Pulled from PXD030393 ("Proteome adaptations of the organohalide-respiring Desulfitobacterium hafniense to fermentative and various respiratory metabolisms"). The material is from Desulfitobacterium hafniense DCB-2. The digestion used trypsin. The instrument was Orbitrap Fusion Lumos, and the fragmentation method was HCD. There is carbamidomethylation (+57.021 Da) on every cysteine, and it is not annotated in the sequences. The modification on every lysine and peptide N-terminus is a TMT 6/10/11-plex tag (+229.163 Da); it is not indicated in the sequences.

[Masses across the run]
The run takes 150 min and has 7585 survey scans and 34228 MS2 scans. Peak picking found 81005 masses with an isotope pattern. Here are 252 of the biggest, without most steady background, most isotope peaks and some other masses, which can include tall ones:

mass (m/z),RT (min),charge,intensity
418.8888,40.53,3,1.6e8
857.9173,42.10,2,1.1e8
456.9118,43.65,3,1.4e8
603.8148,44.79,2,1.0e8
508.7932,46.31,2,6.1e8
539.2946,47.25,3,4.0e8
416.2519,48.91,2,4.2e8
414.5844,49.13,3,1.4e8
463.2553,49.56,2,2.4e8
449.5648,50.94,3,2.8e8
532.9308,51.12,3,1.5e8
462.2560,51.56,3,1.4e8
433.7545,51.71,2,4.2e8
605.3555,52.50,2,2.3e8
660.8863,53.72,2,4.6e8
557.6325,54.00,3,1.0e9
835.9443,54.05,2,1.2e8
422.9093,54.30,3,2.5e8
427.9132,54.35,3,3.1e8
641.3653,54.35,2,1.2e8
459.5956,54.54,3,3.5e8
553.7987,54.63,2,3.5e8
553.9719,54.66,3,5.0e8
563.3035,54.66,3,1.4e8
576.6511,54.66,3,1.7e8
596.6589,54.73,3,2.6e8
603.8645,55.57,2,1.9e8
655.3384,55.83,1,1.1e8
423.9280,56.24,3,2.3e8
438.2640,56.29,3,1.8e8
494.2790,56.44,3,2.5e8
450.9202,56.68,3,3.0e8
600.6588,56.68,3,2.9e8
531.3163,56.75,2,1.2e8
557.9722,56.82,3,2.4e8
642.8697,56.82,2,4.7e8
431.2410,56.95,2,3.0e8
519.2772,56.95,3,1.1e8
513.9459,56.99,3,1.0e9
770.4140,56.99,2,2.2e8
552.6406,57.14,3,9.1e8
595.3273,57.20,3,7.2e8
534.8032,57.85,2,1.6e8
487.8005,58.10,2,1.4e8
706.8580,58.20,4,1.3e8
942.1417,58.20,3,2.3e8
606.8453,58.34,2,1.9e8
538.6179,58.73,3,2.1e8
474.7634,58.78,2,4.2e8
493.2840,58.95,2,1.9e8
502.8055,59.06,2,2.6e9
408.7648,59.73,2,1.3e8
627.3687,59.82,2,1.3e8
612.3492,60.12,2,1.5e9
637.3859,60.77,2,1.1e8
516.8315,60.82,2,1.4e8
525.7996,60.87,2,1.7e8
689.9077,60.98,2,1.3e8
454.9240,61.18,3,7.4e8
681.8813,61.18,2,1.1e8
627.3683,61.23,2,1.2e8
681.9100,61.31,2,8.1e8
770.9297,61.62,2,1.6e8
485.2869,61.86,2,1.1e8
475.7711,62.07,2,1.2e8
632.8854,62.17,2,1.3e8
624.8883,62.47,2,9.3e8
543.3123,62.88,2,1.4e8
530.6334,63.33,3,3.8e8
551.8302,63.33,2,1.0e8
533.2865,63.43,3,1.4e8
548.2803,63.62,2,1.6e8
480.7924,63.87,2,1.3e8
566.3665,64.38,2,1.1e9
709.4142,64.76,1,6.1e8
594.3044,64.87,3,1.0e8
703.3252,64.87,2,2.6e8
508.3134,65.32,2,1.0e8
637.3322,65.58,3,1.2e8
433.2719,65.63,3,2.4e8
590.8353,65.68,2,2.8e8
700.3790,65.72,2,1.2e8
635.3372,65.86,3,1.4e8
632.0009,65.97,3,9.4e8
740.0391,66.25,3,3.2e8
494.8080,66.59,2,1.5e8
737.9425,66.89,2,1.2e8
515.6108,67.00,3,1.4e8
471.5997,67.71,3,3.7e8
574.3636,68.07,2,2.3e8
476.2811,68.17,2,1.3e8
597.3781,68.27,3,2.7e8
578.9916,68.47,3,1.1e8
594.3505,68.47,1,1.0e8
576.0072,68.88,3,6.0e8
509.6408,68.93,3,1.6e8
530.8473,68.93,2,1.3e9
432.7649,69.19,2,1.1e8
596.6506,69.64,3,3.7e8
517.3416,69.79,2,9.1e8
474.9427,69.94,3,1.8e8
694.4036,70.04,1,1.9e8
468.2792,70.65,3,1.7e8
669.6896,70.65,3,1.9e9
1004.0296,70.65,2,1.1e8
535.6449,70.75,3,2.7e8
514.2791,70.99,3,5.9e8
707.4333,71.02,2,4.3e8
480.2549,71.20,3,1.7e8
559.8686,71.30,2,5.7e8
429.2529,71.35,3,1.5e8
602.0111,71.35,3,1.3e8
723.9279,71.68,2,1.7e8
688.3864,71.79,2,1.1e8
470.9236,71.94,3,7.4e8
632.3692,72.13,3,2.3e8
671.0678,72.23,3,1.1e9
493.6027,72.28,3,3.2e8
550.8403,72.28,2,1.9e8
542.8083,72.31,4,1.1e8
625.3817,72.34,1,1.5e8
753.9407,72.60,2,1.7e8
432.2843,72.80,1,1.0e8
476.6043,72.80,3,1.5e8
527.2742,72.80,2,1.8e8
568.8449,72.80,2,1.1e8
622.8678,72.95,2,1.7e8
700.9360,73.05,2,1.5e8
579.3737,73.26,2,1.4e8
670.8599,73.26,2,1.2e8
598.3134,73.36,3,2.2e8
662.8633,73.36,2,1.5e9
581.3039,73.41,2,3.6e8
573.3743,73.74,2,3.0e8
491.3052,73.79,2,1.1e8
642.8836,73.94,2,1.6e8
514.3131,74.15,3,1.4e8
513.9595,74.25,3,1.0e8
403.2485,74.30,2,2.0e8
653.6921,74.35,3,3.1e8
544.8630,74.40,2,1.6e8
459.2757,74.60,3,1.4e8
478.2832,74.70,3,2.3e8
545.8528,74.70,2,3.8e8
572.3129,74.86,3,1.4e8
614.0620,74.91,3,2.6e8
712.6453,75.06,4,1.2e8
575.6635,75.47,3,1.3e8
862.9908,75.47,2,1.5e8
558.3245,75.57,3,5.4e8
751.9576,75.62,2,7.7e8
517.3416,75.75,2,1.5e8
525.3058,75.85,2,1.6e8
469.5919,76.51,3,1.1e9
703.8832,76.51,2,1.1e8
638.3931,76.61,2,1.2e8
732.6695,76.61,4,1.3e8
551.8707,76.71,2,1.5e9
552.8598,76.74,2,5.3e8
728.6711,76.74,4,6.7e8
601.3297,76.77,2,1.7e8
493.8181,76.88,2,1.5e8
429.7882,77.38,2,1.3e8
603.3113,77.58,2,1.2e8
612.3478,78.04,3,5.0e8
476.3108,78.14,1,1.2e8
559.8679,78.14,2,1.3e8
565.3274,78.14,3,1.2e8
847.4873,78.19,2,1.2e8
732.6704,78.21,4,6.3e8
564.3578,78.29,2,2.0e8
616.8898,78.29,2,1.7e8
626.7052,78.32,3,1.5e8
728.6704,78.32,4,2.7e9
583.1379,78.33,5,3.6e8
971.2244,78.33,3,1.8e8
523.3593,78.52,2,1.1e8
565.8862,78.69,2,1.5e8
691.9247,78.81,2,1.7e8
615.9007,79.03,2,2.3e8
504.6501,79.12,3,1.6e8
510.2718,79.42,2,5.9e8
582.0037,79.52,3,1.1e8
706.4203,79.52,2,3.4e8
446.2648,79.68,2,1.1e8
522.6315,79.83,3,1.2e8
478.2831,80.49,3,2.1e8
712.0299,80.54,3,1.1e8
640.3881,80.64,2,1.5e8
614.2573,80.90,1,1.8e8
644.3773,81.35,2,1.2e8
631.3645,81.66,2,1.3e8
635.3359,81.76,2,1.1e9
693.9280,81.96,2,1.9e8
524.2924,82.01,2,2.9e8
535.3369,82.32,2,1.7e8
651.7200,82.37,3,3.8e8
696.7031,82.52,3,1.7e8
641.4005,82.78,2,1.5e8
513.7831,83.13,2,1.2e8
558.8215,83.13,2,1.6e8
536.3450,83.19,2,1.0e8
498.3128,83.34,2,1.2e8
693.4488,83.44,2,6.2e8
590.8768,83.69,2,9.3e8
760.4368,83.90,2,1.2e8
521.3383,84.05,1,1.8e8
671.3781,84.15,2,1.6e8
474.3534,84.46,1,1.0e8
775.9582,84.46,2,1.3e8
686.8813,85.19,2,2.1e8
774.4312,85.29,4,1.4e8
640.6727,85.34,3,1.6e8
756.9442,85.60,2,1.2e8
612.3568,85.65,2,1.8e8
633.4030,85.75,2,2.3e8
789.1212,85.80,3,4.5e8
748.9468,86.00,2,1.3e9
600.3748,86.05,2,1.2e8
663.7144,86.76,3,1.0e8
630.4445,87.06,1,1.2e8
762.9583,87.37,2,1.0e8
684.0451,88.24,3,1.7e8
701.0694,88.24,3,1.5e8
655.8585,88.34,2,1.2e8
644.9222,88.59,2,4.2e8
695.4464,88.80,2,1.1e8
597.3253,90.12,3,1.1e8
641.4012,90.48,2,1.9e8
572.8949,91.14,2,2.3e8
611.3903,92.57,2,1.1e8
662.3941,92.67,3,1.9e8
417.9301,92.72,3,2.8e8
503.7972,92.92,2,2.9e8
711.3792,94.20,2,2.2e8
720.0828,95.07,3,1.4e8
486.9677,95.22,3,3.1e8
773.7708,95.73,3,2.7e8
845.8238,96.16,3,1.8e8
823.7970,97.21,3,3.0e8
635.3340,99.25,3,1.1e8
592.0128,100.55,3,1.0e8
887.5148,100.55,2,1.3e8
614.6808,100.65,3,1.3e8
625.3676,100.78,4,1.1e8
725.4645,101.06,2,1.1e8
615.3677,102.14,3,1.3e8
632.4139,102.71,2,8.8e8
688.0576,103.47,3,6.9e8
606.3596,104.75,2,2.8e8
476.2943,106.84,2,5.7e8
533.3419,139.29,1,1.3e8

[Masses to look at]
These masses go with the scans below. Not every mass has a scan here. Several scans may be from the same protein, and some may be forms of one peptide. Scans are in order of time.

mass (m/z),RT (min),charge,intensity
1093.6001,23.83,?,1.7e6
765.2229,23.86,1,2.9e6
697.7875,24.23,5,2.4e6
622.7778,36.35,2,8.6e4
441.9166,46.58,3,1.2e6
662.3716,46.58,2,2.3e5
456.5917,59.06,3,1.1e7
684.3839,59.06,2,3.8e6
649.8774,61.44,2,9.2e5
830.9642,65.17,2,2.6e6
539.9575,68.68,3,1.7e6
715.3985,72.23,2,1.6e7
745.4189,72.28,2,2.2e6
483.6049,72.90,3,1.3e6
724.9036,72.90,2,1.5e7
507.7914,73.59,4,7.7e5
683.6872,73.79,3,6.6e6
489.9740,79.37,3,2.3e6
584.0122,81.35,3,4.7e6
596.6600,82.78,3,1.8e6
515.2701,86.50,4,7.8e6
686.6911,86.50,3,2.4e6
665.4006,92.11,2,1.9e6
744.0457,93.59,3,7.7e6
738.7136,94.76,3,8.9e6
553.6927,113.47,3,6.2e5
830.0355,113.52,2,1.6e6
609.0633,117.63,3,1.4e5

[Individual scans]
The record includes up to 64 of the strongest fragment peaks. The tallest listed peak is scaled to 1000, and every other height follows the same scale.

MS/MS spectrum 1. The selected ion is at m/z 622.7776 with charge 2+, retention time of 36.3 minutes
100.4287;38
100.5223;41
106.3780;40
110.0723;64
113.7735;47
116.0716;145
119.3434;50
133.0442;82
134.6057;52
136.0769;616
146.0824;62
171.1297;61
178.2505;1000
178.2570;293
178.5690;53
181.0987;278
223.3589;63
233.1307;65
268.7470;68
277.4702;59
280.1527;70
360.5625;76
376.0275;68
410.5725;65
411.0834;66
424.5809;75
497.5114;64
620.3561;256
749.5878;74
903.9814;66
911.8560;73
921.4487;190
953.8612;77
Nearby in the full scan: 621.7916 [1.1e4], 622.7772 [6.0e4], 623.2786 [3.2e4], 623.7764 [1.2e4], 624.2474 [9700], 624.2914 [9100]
Labelled peaks: nothing assigned
Candidates: none found

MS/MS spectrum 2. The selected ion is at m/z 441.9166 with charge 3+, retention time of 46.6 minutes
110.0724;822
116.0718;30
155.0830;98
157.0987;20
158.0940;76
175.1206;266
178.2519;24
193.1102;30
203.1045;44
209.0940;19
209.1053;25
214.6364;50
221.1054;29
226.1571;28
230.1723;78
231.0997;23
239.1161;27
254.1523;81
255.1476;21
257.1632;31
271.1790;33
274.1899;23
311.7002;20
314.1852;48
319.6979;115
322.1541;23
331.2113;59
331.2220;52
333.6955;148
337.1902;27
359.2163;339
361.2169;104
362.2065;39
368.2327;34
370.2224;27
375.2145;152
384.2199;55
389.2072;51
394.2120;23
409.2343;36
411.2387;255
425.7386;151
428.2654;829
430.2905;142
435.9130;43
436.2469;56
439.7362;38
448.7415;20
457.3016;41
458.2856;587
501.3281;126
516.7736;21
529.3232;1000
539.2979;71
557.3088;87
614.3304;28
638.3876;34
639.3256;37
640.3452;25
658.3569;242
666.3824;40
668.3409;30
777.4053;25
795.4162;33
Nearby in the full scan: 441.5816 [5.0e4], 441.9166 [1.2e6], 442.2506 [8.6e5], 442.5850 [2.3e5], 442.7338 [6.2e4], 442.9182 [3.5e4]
Labelled peaks: 175.1206 (y1), 274.1899 (y2), 331.2113 (y3), 428.2654 (y4), 214.6364 (y4++), 557.3088 (y5), 658.3569 (y6), 795.4162 (y7), 359.2163 (b1), 458.2856 (b2), 529.3232 (b3), 666.3824 (b4), 333.6955 (b4++), 384.2199 (b5++), 448.7415 (b6++), 158.0940 (y1-NH3), 257.1632 (y2-NH3), 314.1852 (y3-NH3), 411.2387 (y4-NH3), 539.2979 (y5-H2O), 640.3452 (y6-H2O), 777.4053 (y7-H2O), 389.2072 (y7-H2O++), 375.2145 (b5-H2O++), 439.7362 (b6-H2O++), 516.7736 (b8-H2O++), 331.2220 (a1), 430.2905 (a2), 501.3281 (a3), 638.3876 (a4), 435.9130 (p-H2O+++), 155.0830 (internal PG), 157.0987 (internal GV), 203.1045 (internal TE-CO), 209.1053 (internal AH), 221.1054 (internal HT-H2O), 231.0997 (internal TE), 239.1161 (internal HT), 254.1523 (internal PGV), 110.0724 (imm(H)), 230.1723 (tag ion), 436.2469 (p-H2O+++ 13C)
Candidates: {"EVAHTEPGVR": 0.99}
Protein: Elongation factor P (efp, Q24UX6)

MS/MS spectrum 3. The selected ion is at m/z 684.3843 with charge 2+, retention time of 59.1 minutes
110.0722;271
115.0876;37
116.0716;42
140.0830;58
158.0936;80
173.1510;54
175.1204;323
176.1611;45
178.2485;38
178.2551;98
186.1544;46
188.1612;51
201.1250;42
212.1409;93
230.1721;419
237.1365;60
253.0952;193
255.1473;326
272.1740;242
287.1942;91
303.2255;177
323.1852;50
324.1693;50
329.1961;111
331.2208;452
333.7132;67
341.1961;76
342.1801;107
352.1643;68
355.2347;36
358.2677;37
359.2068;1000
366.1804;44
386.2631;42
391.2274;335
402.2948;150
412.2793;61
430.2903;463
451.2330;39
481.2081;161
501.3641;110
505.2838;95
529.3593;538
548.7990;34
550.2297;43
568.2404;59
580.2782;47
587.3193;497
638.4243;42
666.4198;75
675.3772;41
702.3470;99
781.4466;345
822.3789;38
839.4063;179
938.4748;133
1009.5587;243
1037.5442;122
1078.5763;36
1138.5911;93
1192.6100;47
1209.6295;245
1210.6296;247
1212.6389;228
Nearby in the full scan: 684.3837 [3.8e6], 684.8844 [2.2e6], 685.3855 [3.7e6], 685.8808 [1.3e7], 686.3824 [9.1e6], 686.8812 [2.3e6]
Labelled peaks: 175.1204 (y1), 272.1740 (y2), 359.2068 (y3), 587.3193 (y5), 702.3470 (y6), 839.4063 (y7), 938.4748 (y8), 1037.5442 (y9), 331.2208 (b1), 430.2903 (b2), 529.3593 (b3), 666.4198 (b4), 781.4466 (b5), 391.2274 (b5++), 1009.5587 (b7), 505.2838 (b7++), 548.7990 (b8++), 158.0936 (y1-NH3), 255.1473 (y2-NH3), 341.1961 (y3-H2O), 342.1801 (y3-NH3), 822.3789 (y7-NH3), 412.2793 (b2-H2O), 1078.5763 (b8-H2O), 303.2255 (a1), 402.2948 (a2), 501.3641 (a3), 638.4243 (a4), 675.3772 (p-H2O++), 237.1365 (internal VH), 253.0952 (internal HD), 352.1643 (internal VHD), 366.1804 (internal HDL), 451.2330 (internal VVHD), 481.2081 (internal HDLD), 110.0722 (imm(H)), 230.1721 (tag ion)
Candidates: {"TVVHDLDSPR": 0.99}
Protein: ATP-dependent endonuclease of the OLD family-like protein (Dhaf_4449, B8FVQ2)

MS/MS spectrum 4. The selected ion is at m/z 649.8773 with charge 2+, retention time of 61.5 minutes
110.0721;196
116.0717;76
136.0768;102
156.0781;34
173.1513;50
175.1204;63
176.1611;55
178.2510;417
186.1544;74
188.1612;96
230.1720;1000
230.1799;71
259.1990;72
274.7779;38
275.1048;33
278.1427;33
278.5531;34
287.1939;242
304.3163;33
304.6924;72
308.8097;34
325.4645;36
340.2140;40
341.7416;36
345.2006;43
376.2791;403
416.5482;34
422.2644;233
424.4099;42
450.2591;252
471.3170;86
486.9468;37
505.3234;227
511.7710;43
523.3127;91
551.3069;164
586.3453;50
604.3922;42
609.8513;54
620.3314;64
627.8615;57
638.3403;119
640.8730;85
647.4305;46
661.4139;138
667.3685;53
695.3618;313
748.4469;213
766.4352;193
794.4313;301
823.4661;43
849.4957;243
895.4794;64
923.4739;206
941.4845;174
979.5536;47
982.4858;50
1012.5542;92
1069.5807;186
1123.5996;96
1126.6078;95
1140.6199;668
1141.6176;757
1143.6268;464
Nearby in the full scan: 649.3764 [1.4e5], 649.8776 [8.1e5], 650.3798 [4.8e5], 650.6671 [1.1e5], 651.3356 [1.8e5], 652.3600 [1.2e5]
Labelled peaks: 376.2791 (y1), 505.3234 (y2), 604.3922 (y3), 661.4139 (y4), 748.4469 (y5), 849.4957 (y6), 1012.5542 (y7), 287.1939 (b1), 450.2591 (b2), 551.3069 (b3), 638.3403 (b4), 695.3618 (b5), 794.4313 (b6), 923.4739 (b7), 620.3314 (b4-H2O), 259.1990 (a1), 422.2644 (a2), 523.3127 (a3), 667.3685 (a5), 766.4352 (a6), 895.4794 (a7), 640.8730 (p-H2O++), 136.0768 (imm(Y)), 230.1720 (tag ion)
Candidates: {"GYTSGVEK": 0.99}
Protein: Iron-sulfur cluster binding protein (Dhaf_3260, B8G1M6)

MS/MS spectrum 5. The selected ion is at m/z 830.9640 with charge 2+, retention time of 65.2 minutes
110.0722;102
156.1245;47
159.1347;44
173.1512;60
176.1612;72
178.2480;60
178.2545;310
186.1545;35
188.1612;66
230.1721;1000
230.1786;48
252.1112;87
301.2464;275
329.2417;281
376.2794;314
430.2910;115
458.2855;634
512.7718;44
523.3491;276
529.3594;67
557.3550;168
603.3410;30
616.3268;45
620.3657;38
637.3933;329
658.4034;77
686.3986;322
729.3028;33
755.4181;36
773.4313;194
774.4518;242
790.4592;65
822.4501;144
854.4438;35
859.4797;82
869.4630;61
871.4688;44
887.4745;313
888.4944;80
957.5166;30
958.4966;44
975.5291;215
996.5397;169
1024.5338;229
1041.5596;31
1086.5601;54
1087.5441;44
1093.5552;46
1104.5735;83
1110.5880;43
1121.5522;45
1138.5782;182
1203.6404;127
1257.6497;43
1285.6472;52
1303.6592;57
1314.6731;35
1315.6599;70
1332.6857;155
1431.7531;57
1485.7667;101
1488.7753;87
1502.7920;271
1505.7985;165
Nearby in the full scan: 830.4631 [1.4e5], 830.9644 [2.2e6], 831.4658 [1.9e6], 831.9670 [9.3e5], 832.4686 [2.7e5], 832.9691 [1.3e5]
Labelled peaks: 376.2794 (y1), 523.3491 (y2), 637.3933 (y3), 774.4518 (y4), 888.4944 (y5), 975.5291 (y6), 1104.5735 (y7), 1203.6404 (y8), 1332.6857 (y9), 329.2417 (b1), 458.2855 (b2), 557.3550 (b3), 686.3986 (b4), 773.4313 (b5), 887.4745 (b6), 1024.5338 (b7), 512.7718 (b7++), 1138.5782 (b8), 1285.6472 (b9), 620.3657 (y3-NH3), 871.4688 (y5-NH3), 957.5166 (y6-H2O), 958.4966 (y6-NH3), 1086.5601 (y7-H2O), 1087.5441 (y7-NH3), 1314.6731 (y9-H2O), 1315.6599 (y9-NH3), 755.4181 (b5-H2O), 869.4630 (b6-H2O), 1121.5522 (b8-NH3), 301.2464 (a1), 430.2910 (a2), 529.3594 (a3), 658.4034 (a4), 859.4797 (a6), 996.5397 (a7), 1110.5880 (a8), 1257.6497 (a9), 822.4501 (p-NH3++), 252.1112 (internal NH), 110.0722 (imm(H)), 230.1721 (tag ion)
Candidates: {"VEVESNHNFK": 0.99}
Protein: AAA ATPase (Dhaf_0648, B8FVS7)

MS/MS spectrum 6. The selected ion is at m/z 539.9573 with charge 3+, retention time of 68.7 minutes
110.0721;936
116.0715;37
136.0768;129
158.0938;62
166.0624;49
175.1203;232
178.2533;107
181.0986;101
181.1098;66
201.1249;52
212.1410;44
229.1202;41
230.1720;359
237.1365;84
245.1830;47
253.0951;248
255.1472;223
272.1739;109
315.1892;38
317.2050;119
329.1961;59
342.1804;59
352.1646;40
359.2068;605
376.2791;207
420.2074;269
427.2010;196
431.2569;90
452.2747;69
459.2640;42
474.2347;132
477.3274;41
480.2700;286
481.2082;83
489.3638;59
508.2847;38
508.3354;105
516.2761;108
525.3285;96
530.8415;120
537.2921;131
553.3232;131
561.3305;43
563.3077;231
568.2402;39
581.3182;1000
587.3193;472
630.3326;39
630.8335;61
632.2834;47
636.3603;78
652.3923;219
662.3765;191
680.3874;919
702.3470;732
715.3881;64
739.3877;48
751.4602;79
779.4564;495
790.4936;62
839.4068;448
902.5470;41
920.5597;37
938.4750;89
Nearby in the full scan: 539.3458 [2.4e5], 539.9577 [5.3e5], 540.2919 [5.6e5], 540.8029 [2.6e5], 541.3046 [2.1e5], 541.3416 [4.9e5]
Relative to scan 3, the neutral mass is about 250.10 Da heavier. Recurring here: scan 3's y1, y2, y3, y5, y6, y7 and y8. Moved by the same mass, divided by the ion's charge: scan 3's b1 to 581.3182 (b3 here), b2 to 680.3874 (b4 here), b3 to 779.4564 (b5 here), b5++ to 516.2761 (b7++ here), b7++ to 630.3326 (b9++ here).
Labelled peaks: 175.1203 (y1), 272.1739 (y2), 359.2068 (y3), 474.2347 (y4), 587.3193 (y5), 702.3470 (y6), 839.4068 (y7), 420.2074 (y7++), 938.4750 (y8), 317.2050 (b1), 480.2700 (b2), 581.3182 (b3), 680.3874 (b4), 779.4564 (b5), 516.2761 (b7++), 630.3326 (b9++), 158.0938 (y1-NH3), 255.1472 (y2-NH3), 342.1804 (y3-NH3), 563.3077 (b3-H2O), 662.3765 (b4-H2O), 452.2747 (a2), 553.3232 (a3), 652.3923 (a4), 751.4602 (a5), 201.1249 (internal TV), 229.1202 (internal DL), 237.1365 (internal VH), 253.0951 (internal HD), 352.1646 (internal VHD), 481.2082 (internal HDLD), 110.0721 (imm(H)), 136.0768 (imm(Y)), 230.1720 (tag ion)
Candidates: {"SYTVVHDLDSPR": 0.99}
Protein: ATP-dependent endonuclease of the OLD family-like protein (Dhaf_4449, B8FVQ2)

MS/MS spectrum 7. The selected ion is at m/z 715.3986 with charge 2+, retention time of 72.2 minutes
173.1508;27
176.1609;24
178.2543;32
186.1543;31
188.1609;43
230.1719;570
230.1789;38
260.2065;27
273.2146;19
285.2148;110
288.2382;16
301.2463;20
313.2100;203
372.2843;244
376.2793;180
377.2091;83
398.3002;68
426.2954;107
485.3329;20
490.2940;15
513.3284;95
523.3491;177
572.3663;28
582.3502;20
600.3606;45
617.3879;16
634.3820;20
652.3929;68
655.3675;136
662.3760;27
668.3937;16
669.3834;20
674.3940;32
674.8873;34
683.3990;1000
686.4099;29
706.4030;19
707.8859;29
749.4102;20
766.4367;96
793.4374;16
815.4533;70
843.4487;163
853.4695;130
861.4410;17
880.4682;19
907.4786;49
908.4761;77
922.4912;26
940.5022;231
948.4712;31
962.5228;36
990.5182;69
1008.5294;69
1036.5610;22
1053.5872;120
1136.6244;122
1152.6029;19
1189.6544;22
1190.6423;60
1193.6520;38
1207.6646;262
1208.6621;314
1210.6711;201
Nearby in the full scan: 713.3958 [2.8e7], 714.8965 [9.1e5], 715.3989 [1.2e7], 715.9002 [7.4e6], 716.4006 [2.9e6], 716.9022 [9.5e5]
Labelled peaks: 376.2793 (y1), 523.3491 (y2), 652.3929 (y3), 766.4367 (y4), 853.4695 (y5), 940.5022 (y6), 1053.5872 (y7), 377.2091 (b1), 490.2940 (b2), 634.3820 (y3-H2O), 749.4102 (y4-NH3), 922.4912 (y6-H2O), 1036.5610 (y7-NH3), 426.2954 (b2-CH4SO), 513.3284 (b3-CH4SO), 600.3606 (b4-CH4SO), 843.4487 (b6-CH4SO), 990.5182 (b7-CH4SO), 683.3990 (p-CH4SO++), 230.1719 (tag ion)
Candidates: {"M[+15.9949]ISSNEFK": 0.99}
Protein: Elongation factor P (efp, Q24UX6)

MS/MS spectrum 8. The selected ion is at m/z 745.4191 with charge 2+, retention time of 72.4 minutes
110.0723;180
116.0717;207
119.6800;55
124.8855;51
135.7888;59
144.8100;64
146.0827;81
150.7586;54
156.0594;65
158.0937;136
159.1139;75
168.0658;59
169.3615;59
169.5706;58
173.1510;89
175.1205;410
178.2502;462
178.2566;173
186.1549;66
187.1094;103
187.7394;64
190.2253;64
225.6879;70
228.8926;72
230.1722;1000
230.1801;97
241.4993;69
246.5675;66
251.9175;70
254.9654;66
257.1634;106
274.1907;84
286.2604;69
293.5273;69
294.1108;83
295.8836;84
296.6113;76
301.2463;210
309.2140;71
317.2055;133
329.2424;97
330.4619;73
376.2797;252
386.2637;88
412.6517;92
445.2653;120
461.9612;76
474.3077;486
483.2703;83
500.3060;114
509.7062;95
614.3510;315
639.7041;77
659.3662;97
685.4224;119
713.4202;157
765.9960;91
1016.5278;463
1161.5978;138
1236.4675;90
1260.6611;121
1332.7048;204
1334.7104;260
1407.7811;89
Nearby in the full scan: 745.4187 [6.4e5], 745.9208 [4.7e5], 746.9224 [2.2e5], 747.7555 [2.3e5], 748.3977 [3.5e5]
Labelled peaks: 175.1205 (y1), 274.1907 (y2), 474.3077 (y4), 1161.5978 (y11), 329.2424 (b1), 386.2637 (b2), 500.3060 (b3), 614.3510 (b4), 713.4202 (b5), 1016.5278 (b8), 158.0937 (y1-NH3), 257.1634 (y2-NH3), 301.2463 (a1), 685.4224 (a5), 230.1722 (tag ion)
Candidates: {"VGNNVTSDISVR": 0.99}
Protein: Extracellular solute-binding protein family 5 (Dhaf_0331, B8G0X9)

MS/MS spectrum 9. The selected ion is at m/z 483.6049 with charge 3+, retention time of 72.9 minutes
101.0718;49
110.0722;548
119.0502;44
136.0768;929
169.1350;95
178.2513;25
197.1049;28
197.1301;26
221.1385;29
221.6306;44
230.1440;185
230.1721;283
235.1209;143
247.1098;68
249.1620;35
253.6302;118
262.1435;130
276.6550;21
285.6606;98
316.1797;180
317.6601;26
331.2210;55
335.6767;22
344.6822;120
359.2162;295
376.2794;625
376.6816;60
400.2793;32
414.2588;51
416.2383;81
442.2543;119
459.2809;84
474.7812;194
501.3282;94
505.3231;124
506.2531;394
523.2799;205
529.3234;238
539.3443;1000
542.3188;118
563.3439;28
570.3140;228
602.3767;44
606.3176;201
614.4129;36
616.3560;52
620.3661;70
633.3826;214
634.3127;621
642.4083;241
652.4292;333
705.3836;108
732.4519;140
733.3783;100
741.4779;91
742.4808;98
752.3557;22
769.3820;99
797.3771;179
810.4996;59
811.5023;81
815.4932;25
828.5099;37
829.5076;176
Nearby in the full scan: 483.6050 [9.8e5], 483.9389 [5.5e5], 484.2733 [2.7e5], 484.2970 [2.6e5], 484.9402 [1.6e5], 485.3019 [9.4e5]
Labelled peaks: 376.2794 (y1), 539.3443 (y2), 652.4292 (y3), 815.4932 (y4), 359.2162 (b1), 506.2531 (b2), 634.3127 (b3), 797.3771 (b4), 442.2543 (b2-CH4SO), 570.3140 (b3-CH4SO), 733.3783 (b4-CH4SO), 331.2210 (a1), 606.3176 (a3), 769.3820 (a4), 101.0718 (imm(Q)), 136.0768 (imm(Y)), 230.1721 (tag ion)
Candidates: {"EM[+15.9949]QYLYK": 0.99}
Protein: Elongation factor P (efp, Q24UX6)

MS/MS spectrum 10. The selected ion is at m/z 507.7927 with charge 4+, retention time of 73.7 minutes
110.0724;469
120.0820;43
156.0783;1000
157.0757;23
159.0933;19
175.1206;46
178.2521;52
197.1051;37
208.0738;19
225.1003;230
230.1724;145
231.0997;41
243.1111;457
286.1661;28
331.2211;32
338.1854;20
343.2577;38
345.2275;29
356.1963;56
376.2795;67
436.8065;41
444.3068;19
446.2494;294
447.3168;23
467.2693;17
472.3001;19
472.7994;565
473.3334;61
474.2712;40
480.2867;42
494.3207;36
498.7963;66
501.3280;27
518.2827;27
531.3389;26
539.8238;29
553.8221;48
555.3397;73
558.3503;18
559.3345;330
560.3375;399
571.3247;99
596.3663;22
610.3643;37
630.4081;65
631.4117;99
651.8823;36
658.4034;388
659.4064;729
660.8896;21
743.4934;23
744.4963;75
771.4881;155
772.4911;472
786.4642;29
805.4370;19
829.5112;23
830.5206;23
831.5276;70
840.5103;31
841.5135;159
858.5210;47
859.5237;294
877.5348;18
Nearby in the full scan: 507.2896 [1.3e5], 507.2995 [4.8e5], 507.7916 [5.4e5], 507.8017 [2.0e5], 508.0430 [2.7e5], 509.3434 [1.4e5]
Labelled peaks: 175.1206 (y1), 345.2275 (y3), 474.2712 (y4), 571.3247 (y5), 286.1661 (y5++), 830.5206 (b3), 480.2867 (b4++), 553.8221 (b5++), 610.3643 (b6++), 660.8896 (b7++), 651.8823 (b7-H2O++), 110.0724 (imm(H)), 120.0820 (imm(F)), 230.1724 (tag ion)
Candidates: {"NKEEFLTHPELGR": 0.90}
Protein: Ethanolamine ammonia-lyase small subunit (eutC, B8G0B9)

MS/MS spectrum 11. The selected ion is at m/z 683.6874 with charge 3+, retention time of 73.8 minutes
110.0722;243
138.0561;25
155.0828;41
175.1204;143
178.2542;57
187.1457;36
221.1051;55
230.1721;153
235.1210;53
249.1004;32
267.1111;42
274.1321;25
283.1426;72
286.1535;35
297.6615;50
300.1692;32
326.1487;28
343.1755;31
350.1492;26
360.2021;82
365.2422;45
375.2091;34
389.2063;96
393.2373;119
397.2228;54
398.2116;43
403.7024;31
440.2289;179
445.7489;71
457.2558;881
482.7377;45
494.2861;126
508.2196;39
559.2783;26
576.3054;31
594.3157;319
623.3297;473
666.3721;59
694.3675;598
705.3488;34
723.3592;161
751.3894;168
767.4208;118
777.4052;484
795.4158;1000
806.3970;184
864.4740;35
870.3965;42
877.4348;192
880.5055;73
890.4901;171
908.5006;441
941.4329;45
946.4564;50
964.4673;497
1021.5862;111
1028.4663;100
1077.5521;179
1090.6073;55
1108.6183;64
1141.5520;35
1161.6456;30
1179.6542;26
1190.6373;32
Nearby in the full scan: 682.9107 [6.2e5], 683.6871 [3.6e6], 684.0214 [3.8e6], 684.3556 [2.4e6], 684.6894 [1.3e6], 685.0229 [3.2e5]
Labelled peaks: 175.1204 (y1), 360.2021 (y3), 457.2558 (y4), 594.3157 (y5), 297.6615 (y5++), 723.3592 (y6), 870.3965 (y7), 941.4329 (y8), 1028.4663 (y9), 1141.5520 (y10), 393.2373 (b1), 494.2861 (b2), 623.3297 (b3), 694.3675 (b4), 795.4158 (b5), 908.5006 (b6), 1021.5862 (b7), 1108.6183 (b8), 1179.6542 (b9), 286.1535 (y2-NH3), 343.1755 (y3-NH3), 440.2289 (y4-NH3), 705.3488 (y6-H2O), 806.3970 (y7-CH4SO), 877.4348 (y8-CH4SO), 964.4673 (y9-CH4SO), 1077.5521 (y10-CH4SO), 1190.6373 (y11-CH4SO), 777.4052 (b5-H2O), 890.4901 (b6-H2O), 1090.6073 (b8-H2O), 1161.6456 (b9-H2O), 365.2422 (a1), 666.3721 (a4), 767.4208 (a5), 880.5055 (a6), 155.0828 (internal PG), 235.1210 (internal HP), 249.1004 (internal EH-H2O), 267.1111 (internal EH), 283.1426 (internal PGQ), 110.0722 (imm(H)), 230.1721 (tag ion)
Candidates: {"YTEATLLSAM[+15.9949]EHPGQR": 0.99}
Protein: DNA topoisomerase 3 (topB, B8FZ29)

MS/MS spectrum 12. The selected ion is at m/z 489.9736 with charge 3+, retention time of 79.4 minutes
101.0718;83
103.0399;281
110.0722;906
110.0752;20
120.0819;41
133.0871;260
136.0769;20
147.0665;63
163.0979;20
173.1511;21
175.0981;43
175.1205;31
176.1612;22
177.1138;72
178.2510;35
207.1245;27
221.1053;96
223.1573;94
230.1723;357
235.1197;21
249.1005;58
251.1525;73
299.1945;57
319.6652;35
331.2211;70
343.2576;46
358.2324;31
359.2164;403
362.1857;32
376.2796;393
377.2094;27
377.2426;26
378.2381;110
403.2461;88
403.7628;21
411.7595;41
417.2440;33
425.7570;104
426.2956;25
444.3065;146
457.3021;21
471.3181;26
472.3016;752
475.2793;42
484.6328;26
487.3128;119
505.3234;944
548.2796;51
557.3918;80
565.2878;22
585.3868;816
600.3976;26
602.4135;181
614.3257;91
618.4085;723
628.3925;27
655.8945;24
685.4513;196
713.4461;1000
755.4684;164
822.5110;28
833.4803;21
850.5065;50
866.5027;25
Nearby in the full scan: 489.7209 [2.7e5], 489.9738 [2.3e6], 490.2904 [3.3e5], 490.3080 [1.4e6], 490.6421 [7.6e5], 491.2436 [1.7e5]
Labelled peaks: 376.2796 (y1), 505.3234 (y2), 618.4085 (y3), 755.4684 (y4), 378.2381 (y4++), 359.2164 (b1), 472.3016 (b2), 585.3868 (b3), 713.4461 (b4), 850.5065 (b5), 425.7570 (b5++), 487.3128 (y2-H2O), 600.3976 (y3-H2O), 866.5027 (y5-NH3), 833.4803 (b5-NH3), 417.2440 (b5-NH3++), 331.2211 (a1), 444.3065 (a2), 557.3918 (a3), 685.4513 (a4), 822.5110 (a5), 223.1573 (internal HL-CO), 251.1525 (internal HL), 101.0718 (imm(Q)), 110.0722 (imm(H)), 230.1723 (tag ion)
Candidates: {"EILQHLEK": 0.99}
Protein: Serine protease (Dhaf_3307, B8G2H5)

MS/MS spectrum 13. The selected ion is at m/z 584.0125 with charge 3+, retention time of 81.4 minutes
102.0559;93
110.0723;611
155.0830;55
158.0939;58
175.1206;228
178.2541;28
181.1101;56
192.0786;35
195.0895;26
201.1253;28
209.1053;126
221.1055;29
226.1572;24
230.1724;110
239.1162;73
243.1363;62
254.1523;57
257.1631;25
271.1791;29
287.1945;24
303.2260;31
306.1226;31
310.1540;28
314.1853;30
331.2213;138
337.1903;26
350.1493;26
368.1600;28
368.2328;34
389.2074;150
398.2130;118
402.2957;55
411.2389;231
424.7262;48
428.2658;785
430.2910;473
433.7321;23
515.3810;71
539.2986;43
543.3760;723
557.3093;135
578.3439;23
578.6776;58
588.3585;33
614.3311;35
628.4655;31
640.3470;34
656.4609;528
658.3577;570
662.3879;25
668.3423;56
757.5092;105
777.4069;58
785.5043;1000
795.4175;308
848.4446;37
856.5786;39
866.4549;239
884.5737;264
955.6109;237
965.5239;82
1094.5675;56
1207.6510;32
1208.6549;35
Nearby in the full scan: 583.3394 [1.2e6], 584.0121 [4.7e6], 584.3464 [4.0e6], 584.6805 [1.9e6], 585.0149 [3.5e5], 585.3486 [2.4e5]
Compared with scan 2, the neutral mass is about 426.29 Da heavier. Recurring here: that scan's y1, y4, y5, y6 and y7. Moved by the same mass: scan 2's b1 to 785.5043 (b5 here), b2 to 884.5737 (b6 here), b3 to 955.6109 (b7 here).
Labelled peaks: 175.1206 (y1), 428.2658 (y4), 557.3093 (y5), 658.3577 (y6), 795.4175 (y7), 398.2130 (y7++), 866.4549 (y8), 433.7321 (y8++), 965.5239 (y9), 1094.5675 (y10), 1207.6510 (y11), 331.2213 (b1), 430.2910 (b2), 543.3760 (b3), 656.4609 (b4), 785.5043 (b5), 884.5737 (b6), 955.6109 (b7), 158.0939 (y1-NH3), 257.1631 (y2-NH3), 314.1853 (y3-NH3), 411.2389 (y4-NH3), 539.2986 (y5-H2O), 640.3470 (y6-H2O), 777.4069 (y7-H2O), 389.2074 (y7-H2O++), 848.4446 (y8-H2O), 424.7262 (y8-H2O++), 588.3585 (b9-H2O++), 303.2260 (a1), 402.2957 (a2), 515.3810 (a3), 628.4655 (a4), 757.5092 (a5), 856.5786 (a6), 155.0830 (internal PG), 181.1101 (internal AH-CO), 209.1053 (internal AH), 221.1055 (internal HT-H2O), 239.1162 (internal HT), 243.1363 (internal LE), 254.1523 (internal PGV), 310.1540 (internal AHT), 350.1493 (internal HTE-H2O), 368.1600 (internal HTE), 102.0559 (imm(E)), 110.0723 (imm(H)), 230.1724 (tag ion), 1208.6549 (y11 13C)
Candidates: {"TVILEVAHTEPGVR": 0.99}
Protein: Elongation factor P (efp, Q24UX6)

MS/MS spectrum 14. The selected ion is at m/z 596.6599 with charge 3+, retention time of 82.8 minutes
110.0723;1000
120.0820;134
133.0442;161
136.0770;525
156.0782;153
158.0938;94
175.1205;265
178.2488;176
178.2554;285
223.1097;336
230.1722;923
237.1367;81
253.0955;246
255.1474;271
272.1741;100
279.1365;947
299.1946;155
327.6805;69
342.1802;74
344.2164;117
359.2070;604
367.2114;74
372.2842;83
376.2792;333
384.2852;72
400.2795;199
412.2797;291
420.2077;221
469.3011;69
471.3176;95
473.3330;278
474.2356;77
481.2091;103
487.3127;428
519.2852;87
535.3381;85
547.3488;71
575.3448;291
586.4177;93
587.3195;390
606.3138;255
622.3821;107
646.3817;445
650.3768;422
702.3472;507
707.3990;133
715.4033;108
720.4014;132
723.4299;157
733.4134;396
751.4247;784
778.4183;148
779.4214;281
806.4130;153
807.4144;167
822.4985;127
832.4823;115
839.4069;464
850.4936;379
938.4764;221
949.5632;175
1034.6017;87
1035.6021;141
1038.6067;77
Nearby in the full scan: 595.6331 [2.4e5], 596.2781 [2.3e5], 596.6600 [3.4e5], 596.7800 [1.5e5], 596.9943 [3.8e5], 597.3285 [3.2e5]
Relative to scan 6, this peptide measures about 170.11 Da heavier. Recurring here: that scan's y2, y3, y4, y5, y6, y7, y7++ and y8. Moved by the same mass: that scan's b1 to 487.3127 (b3 here), b2 to 650.3768 (b4 here), b3 to 751.4247 (b5 here), b4 to 850.4936 (b6 here), b5 to 949.5632 (b7 here).
Labelled peaks: 175.1205 (y1), 272.1741 (y2), 359.2070 (y3), 474.2356 (y4), 587.3195 (y5), 702.3472 (y6), 839.4069 (y7), 420.2077 (y7++), 938.4764 (y8), 400.2795 (b2), 487.3127 (b3), 650.3768 (b4), 751.4247 (b5), 850.4936 (b6), 949.5632 (b7), 158.0938 (y1-NH3), 255.1474 (y2-NH3), 342.1802 (y3-NH3), 469.3011 (b3-H2O), 733.4134 (b5-H2O), 832.4823 (b6-H2O), 372.2842 (a2), 622.3821 (a4), 723.4299 (a5), 822.4985 (a6), 237.1367 (internal VH), 253.0955 (internal HD), 481.2091 (internal HDLD), 110.0723 (imm(H)), 136.0770 (imm(Y)), 230.1722 (tag ion)
Candidates: {"GLSYTVVHDLDSPR": 0.99}
Protein: ATP-dependent endonuclease of the OLD family-like protein (Dhaf_4449, B8FVQ2)

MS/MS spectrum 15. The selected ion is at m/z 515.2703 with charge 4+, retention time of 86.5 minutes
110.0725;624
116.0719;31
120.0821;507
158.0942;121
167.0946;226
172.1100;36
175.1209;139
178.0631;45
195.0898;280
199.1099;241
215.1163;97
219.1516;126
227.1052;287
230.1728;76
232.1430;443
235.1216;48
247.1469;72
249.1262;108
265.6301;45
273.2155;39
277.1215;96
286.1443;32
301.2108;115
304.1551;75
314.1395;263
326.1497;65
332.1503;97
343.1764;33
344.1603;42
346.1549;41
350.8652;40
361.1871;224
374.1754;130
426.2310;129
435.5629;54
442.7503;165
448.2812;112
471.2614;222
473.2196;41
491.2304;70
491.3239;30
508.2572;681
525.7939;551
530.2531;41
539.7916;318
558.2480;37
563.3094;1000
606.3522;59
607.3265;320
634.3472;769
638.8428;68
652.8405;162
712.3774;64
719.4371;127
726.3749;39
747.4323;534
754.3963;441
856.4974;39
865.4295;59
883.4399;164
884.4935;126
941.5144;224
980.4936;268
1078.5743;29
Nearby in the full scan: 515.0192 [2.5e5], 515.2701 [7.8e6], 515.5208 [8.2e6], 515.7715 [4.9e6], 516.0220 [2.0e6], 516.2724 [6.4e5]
Labelled peaks: 175.1209 (y1), 232.1430 (y2), 361.1871 (y3), 508.2572 (y4), 607.3265 (y5), 754.3963 (y6), 883.4399 (y7), 980.4936 (y8), 301.2108 (b1), 448.2812 (b2), 563.3094 (b3), 634.3472 (b4), 747.4323 (b5), 884.4935 (b6), 442.7503 (b6++), 941.5144 (b7), 471.2614 (b7++), 1078.5743 (b8), 539.7916 (b8++), 652.8405 (b10++), 435.5629 (b10+++), 726.3749 (b11++), 158.0942 (y1-NH3), 215.1163 (y2-NH3), 343.1764 (y3-H2O), 344.1603 (y3-NH3), 491.2304 (y4-NH3), 865.4295 (y7-H2O), 273.2155 (a1), 606.3522 (a4), 719.4371 (a5), 856.4974 (a6), 167.0946 (internal HG-CO), 195.0898 (internal HG), 199.1099 (internal PE-CO), 219.1516 (internal FV-CO), 227.1052 (internal PE), 235.1216 (internal HP), 247.1469 (internal FV), 249.1262 (internal EF-CO), 277.1215 (internal EF), 332.1503 (internal HGH), 374.1754 (internal PEF), 110.0725 (imm(H)), 120.0821 (imm(F)), 230.1728 (tag ion)
Candidates: {"AFDAIHGHPEFVFEGR": 0.99}
Protein: CRISPR-associated endonuclease Cas1 (cas1, Q24TT9)

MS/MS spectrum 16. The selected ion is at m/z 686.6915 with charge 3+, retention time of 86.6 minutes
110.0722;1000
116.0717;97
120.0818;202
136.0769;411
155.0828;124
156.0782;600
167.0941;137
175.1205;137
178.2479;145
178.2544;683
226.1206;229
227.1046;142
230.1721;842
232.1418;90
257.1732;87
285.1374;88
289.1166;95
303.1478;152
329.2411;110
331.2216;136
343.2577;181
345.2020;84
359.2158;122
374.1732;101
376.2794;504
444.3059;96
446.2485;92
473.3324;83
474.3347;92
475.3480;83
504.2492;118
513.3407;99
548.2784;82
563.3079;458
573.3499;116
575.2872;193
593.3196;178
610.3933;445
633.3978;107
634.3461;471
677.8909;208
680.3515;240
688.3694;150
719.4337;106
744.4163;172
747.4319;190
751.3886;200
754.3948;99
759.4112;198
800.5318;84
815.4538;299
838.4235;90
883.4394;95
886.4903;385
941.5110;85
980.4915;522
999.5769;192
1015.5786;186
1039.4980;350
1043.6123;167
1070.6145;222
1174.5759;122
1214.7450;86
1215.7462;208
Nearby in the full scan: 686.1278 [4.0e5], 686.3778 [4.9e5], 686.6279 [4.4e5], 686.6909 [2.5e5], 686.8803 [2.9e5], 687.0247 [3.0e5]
The same neutral mass as scan 15, at another charge and at about the same time. Shared peaks include scan 15's b4, b5, b7, y1, y2, y6, y7 and y8.
Labelled peaks: 175.1205 (y1), 232.1418 (y2), 754.3948 (y6), 883.4394 (y7), 980.4915 (y8), 1174.5759 (y10), 563.3079 (b3), 634.3461 (b4), 747.4319 (b5), 941.5110 (b7), 719.4337 (a5), 374.1732 (internal PEF), 110.0722 (imm(H)), 120.0818 (imm(F)), 230.1721 (tag ion)
Candidates: {"AFDAIHGHPEFVFEGR": 0.99}
Protein: CRISPR-associated endonuclease Cas1 (cas1, Q24TT9)

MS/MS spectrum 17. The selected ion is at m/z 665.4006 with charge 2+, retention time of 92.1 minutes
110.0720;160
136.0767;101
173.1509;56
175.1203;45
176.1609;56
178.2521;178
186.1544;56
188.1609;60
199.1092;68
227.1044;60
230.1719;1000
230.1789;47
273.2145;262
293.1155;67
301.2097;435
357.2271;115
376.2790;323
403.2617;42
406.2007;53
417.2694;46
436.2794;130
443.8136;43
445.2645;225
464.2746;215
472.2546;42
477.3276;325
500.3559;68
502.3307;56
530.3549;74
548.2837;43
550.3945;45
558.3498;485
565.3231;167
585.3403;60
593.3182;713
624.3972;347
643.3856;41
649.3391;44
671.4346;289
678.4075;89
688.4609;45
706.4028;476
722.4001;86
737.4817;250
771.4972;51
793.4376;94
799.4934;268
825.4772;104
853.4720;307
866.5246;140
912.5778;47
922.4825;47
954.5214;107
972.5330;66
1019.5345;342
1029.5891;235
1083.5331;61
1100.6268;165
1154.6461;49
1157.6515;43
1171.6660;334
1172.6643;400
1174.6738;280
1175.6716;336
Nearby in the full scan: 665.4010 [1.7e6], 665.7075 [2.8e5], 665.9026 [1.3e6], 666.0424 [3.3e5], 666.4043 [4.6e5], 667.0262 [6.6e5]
Labelled peaks: 376.2790 (y1), 477.3276 (y2), 624.3972 (y3), 737.4817 (y4), 866.5246 (y5), 1029.5891 (y6), 301.2097 (b1), 464.2746 (b2), 593.3182 (b3), 706.4028 (b4), 853.4720 (b5), 954.5214 (b6), 273.2145 (a1), 436.2794 (a2), 565.3231 (a3), 678.4075 (a4), 825.4772 (a5), 293.1155 (internal YE), 406.2007 (internal YEL), 136.0767 (imm(Y)), 230.1719 (tag ion)
Candidates: {"AYELFTK": 0.99}
Protein: ATP-dependent endonuclease of the OLD family-like protein (Dhaf_4449, B8FVQ2)

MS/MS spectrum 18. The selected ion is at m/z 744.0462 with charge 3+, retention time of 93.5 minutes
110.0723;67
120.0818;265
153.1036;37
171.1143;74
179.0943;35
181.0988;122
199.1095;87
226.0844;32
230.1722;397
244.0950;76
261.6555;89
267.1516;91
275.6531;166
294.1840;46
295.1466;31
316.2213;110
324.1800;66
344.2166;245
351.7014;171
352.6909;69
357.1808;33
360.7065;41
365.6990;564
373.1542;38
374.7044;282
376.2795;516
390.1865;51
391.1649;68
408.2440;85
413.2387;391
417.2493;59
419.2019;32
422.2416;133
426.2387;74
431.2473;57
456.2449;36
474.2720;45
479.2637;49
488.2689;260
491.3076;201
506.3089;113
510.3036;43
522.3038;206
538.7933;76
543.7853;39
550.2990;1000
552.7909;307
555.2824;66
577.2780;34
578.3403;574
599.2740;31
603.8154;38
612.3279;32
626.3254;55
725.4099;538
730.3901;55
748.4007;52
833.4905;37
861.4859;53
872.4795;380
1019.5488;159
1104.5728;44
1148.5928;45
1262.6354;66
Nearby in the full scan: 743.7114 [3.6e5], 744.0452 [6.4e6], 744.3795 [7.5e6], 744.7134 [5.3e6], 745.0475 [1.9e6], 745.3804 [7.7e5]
Labelled peaks: 376.2795 (y1), 491.3076 (y2), 578.3403 (y3), 725.4099 (y4), 872.4795 (y5), 1019.5488 (y6), 1148.5928 (y7), 1262.6354 (y8), 344.2166 (b1), 419.2019 (b5-H2O++), 316.2213 (a1), 357.1808 (internal INE), 373.1542 (internal NEF-H2O), 391.1649 (internal NEF), 426.2387 (internal PTIN), 555.2824 (internal PTINE), 110.0723 (imm(H)), 120.0818 (imm(F)), 230.1722 (tag ion)
Candidates: {"NCH[+15.9949]PTINEFFFSDK": 0.40, "NCHP[+15.9949]TINEFFFSDK": 0.35, "something else": 0.25}
Protein: ATP-dependent endonuclease of the OLD family-like protein (Dhaf_4449, B8FVQ2), if the peptide is right

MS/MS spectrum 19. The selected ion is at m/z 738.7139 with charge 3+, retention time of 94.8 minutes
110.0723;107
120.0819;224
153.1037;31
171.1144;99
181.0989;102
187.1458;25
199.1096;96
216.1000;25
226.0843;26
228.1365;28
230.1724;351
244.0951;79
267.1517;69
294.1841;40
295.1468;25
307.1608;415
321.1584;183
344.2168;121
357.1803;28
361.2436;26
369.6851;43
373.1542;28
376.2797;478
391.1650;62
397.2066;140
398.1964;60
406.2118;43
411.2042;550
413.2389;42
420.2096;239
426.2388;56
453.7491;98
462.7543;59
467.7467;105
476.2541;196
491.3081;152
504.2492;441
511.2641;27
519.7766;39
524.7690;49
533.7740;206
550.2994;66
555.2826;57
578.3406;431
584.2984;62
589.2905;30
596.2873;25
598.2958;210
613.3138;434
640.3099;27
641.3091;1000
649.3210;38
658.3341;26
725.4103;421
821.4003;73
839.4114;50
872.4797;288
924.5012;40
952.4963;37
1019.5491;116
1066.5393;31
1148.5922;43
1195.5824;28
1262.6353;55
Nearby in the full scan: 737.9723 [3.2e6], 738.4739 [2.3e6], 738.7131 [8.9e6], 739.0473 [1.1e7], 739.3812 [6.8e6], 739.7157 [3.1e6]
Labelled peaks: 376.2797 (y1), 491.3081 (y2), 578.3406 (y3), 725.4103 (y4), 872.4797 (y5), 1019.5491 (y6), 1148.5922 (y7), 1262.6353 (y8), 344.2168 (b1), 504.2492 (b2), 641.3091 (b3), 321.1584 (b3++), 369.6851 (b4++), 839.4114 (b5), 420.2096 (b5++), 952.4963 (b6), 1066.5393 (b7), 533.7740 (b7++), 1195.5824 (b8), 598.2958 (b8++), 821.4003 (b5-H2O), 411.2042 (b5-H2O++), 467.7467 (b6-H2O++), 524.7690 (b7-H2O++), 589.2905 (b8-H2O++), 476.2541 (a2), 613.3138 (a3), 924.5012 (a6), 171.1144 (internal PT-CO), 181.0989 (internal PT-H2O), 199.1096 (internal PT), 216.1000 (internal NE-CO), 226.0843 (internal NE-H2O), 228.1365 (internal IN), 244.0951 (internal NE), 267.1517 (internal FF-CO), 295.1468 (internal FF), 357.1803 (internal INE), 373.1542 (internal NEF-H2O), 391.1650 (internal NEF), 426.2388 (internal PTIN), 555.2826 (internal PTINE), 110.0723 (imm(H)), 120.0819 (imm(F)), 230.1724 (tag ion)
Candidates: {"NCHPTINEFFFSDK": 0.99}
Protein: ATP-dependent endonuclease of the OLD family-like protein (Dhaf_4449, B8FVQ2)

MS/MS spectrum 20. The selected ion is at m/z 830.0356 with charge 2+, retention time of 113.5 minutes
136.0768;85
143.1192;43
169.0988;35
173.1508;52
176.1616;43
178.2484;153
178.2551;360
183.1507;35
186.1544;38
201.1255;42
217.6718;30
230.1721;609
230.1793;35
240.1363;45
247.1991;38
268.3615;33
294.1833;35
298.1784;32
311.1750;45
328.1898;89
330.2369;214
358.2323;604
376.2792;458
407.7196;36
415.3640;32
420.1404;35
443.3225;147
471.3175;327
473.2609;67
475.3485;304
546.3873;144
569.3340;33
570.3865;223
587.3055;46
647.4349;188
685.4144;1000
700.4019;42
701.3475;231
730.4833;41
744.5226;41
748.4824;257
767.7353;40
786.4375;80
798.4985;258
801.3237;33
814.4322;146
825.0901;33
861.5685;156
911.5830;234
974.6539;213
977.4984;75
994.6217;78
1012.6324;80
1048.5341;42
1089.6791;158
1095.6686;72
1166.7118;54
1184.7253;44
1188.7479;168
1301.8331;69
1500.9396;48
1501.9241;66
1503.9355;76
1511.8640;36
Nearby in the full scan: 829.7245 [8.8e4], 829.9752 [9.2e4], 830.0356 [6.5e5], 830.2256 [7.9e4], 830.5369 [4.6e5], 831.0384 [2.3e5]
Labelled peaks: 376.2792 (y1), 475.3485 (y2), 546.3873 (y3), 647.4349 (y4), 748.4824 (y5), 861.5685 (y6), 974.6539 (y7), 1089.6791 (y8), 1188.7479 (y9), 1301.8331 (y10), 358.2323 (b1), 471.3175 (b2), 570.3865 (b3), 685.4144 (b4), 798.4985 (b5), 911.5830 (b6), 1012.6324 (b7), 1184.7253 (b9), 994.6217 (b7-H2O), 1095.6686 (b8-H2O), 1166.7118 (b9-H2O), 330.2369 (a1), 443.3225 (a2), 328.1898 (internal IVD), 230.1721 (tag ion)
Candidates: {"QIVDILTTAVK": 0.99}
Protein: ATP-dependent endonuclease of the OLD family-like protein (Dhaf_4449, B8FVQ2)
Likely co-fragmented peptide: GADNNLYAVGTPLTSSVANPAAASVAVVVK (4+), giving 473.2609 (b3), 587.3055 (b4), 701.3475 (b5), 744.5226 (y5), 814.4322 (b6), 977.4984 (b7), 1048.5341 (b8)

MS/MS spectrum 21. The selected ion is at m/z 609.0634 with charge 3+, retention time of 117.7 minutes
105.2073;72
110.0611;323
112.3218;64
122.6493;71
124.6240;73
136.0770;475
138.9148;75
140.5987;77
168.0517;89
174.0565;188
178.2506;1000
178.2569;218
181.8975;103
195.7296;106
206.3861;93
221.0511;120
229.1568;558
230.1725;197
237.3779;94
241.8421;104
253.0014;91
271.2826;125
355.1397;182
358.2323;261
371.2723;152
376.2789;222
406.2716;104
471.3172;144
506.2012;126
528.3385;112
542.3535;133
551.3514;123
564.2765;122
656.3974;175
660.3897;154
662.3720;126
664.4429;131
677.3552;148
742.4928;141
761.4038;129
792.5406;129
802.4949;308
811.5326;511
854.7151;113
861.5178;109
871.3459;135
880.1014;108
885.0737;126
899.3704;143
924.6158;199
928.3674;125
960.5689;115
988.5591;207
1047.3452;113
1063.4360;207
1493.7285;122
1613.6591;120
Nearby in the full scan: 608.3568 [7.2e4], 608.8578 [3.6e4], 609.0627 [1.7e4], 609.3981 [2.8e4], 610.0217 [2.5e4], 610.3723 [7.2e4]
Labelled peaks: 376.2789 (y1), 802.4949 (y5), 528.3385 (b3), 811.5326 (b6), 924.6158 (b7), 230.1725 (tag ion)
Candidates: {"GIQLIGLVPSELK": 0.90}
Protein: DNA topoisomerase 3 (topB, B8FZ29)

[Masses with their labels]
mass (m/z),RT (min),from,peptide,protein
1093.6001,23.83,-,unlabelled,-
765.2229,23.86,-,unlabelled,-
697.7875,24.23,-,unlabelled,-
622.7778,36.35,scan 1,unlabelled,-
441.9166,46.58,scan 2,EVAHTEPGVR,efp
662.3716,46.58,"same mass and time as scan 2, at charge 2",EVAHTEPGVR,efp
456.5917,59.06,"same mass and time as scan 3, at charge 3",TVVHDLDSPR,ATP-dependent endonuclease of the OLD family-like protein (B8FVQ2)
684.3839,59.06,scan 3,TVVHDLDSPR,ATP-dependent endonuclease of the OLD family-like protein (B8FVQ2)
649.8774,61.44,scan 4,GYTSGVEK,Iron-sulfur cluster binding protein (B8G1M6)
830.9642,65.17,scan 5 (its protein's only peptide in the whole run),VEVESNHNFK,AAA ATPase (B8FVS7) (rests on one peptide)
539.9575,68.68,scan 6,SYTVVHDLDSPR,ATP-dependent endonuclease of the OLD family-like protein (B8FVQ2)
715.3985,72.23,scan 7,M[+15.9949]ISSNEFK,efp
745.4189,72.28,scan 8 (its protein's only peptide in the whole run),VGNNVTSDISVR,Extracellular solute-binding protein family 5 (B8G0X9) (rests on one peptide)
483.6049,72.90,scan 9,EM[+15.9949]QYLYK,efp
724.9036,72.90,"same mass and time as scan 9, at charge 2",EM[+15.9949]QYLYK,efp
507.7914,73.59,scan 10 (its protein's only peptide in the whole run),NKEEFLTHPELGR,eutC (rests on one peptide)
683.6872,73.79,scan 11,YTEATLLSAM[+15.9949]EHPGQR,topB
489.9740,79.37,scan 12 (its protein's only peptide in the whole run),EILQHLEK,Serine protease (B8G2H5) (rests on one peptide)
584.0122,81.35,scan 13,TVILEVAHTEPGVR,efp
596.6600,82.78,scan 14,GLSYTVVHDLDSPR,ATP-dependent endonuclease of the OLD family-like protein (B8FVQ2)
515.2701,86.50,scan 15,AFDAIHGHPEFVFEGR,cas1
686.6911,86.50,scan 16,AFDAIHGHPEFVFEGR,cas1
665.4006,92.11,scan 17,AYELFTK,ATP-dependent endonuclease of the OLD family-like protein (B8FVQ2)
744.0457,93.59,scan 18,NCH[+15.9949]PTINEFFFSDK (only a guess),"ATP-dependent endonuclease of the OLD family-like protein (B8FVQ2), if the peptide is right"
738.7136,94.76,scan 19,NCHPTINEFFFSDK,ATP-dependent endonuclease of the OLD family-like protein (B8FVQ2)
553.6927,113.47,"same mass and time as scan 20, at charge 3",QIVDILTTAVK,ATP-dependent endonuclease of the OLD family-like protein (B8FVQ2)
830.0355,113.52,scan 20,QIVDILTTAVK,ATP-dependent endonuclease of the OLD family-like protein (B8FVQ2)
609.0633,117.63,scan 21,GIQLIGLVPSELK,topB

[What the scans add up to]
- Scans 2, 7, 9 and 13: 4 peptides of Elongation factor P (efp, Q24UX6). These scans cover residues 1-8, 69-75 and 128-141 of its 185 residues.
- Scans 3, 6, 14, 17, 19 and 20: 6 peptides of ATP-dependent endonuclease of the OLD family-like protein (Dhaf_4449, B8FVQ2). These scans cover residues 43-49, 159-169, 379-392 and 436-449 of its 564 residues. Scan 18 may belong here too.
- Scans 11 and 21: 2 peptides of DNA topoisomerase 3 (topB, B8FZ29). These scans cover residues 481-496 and 544-556 of its 729 residues.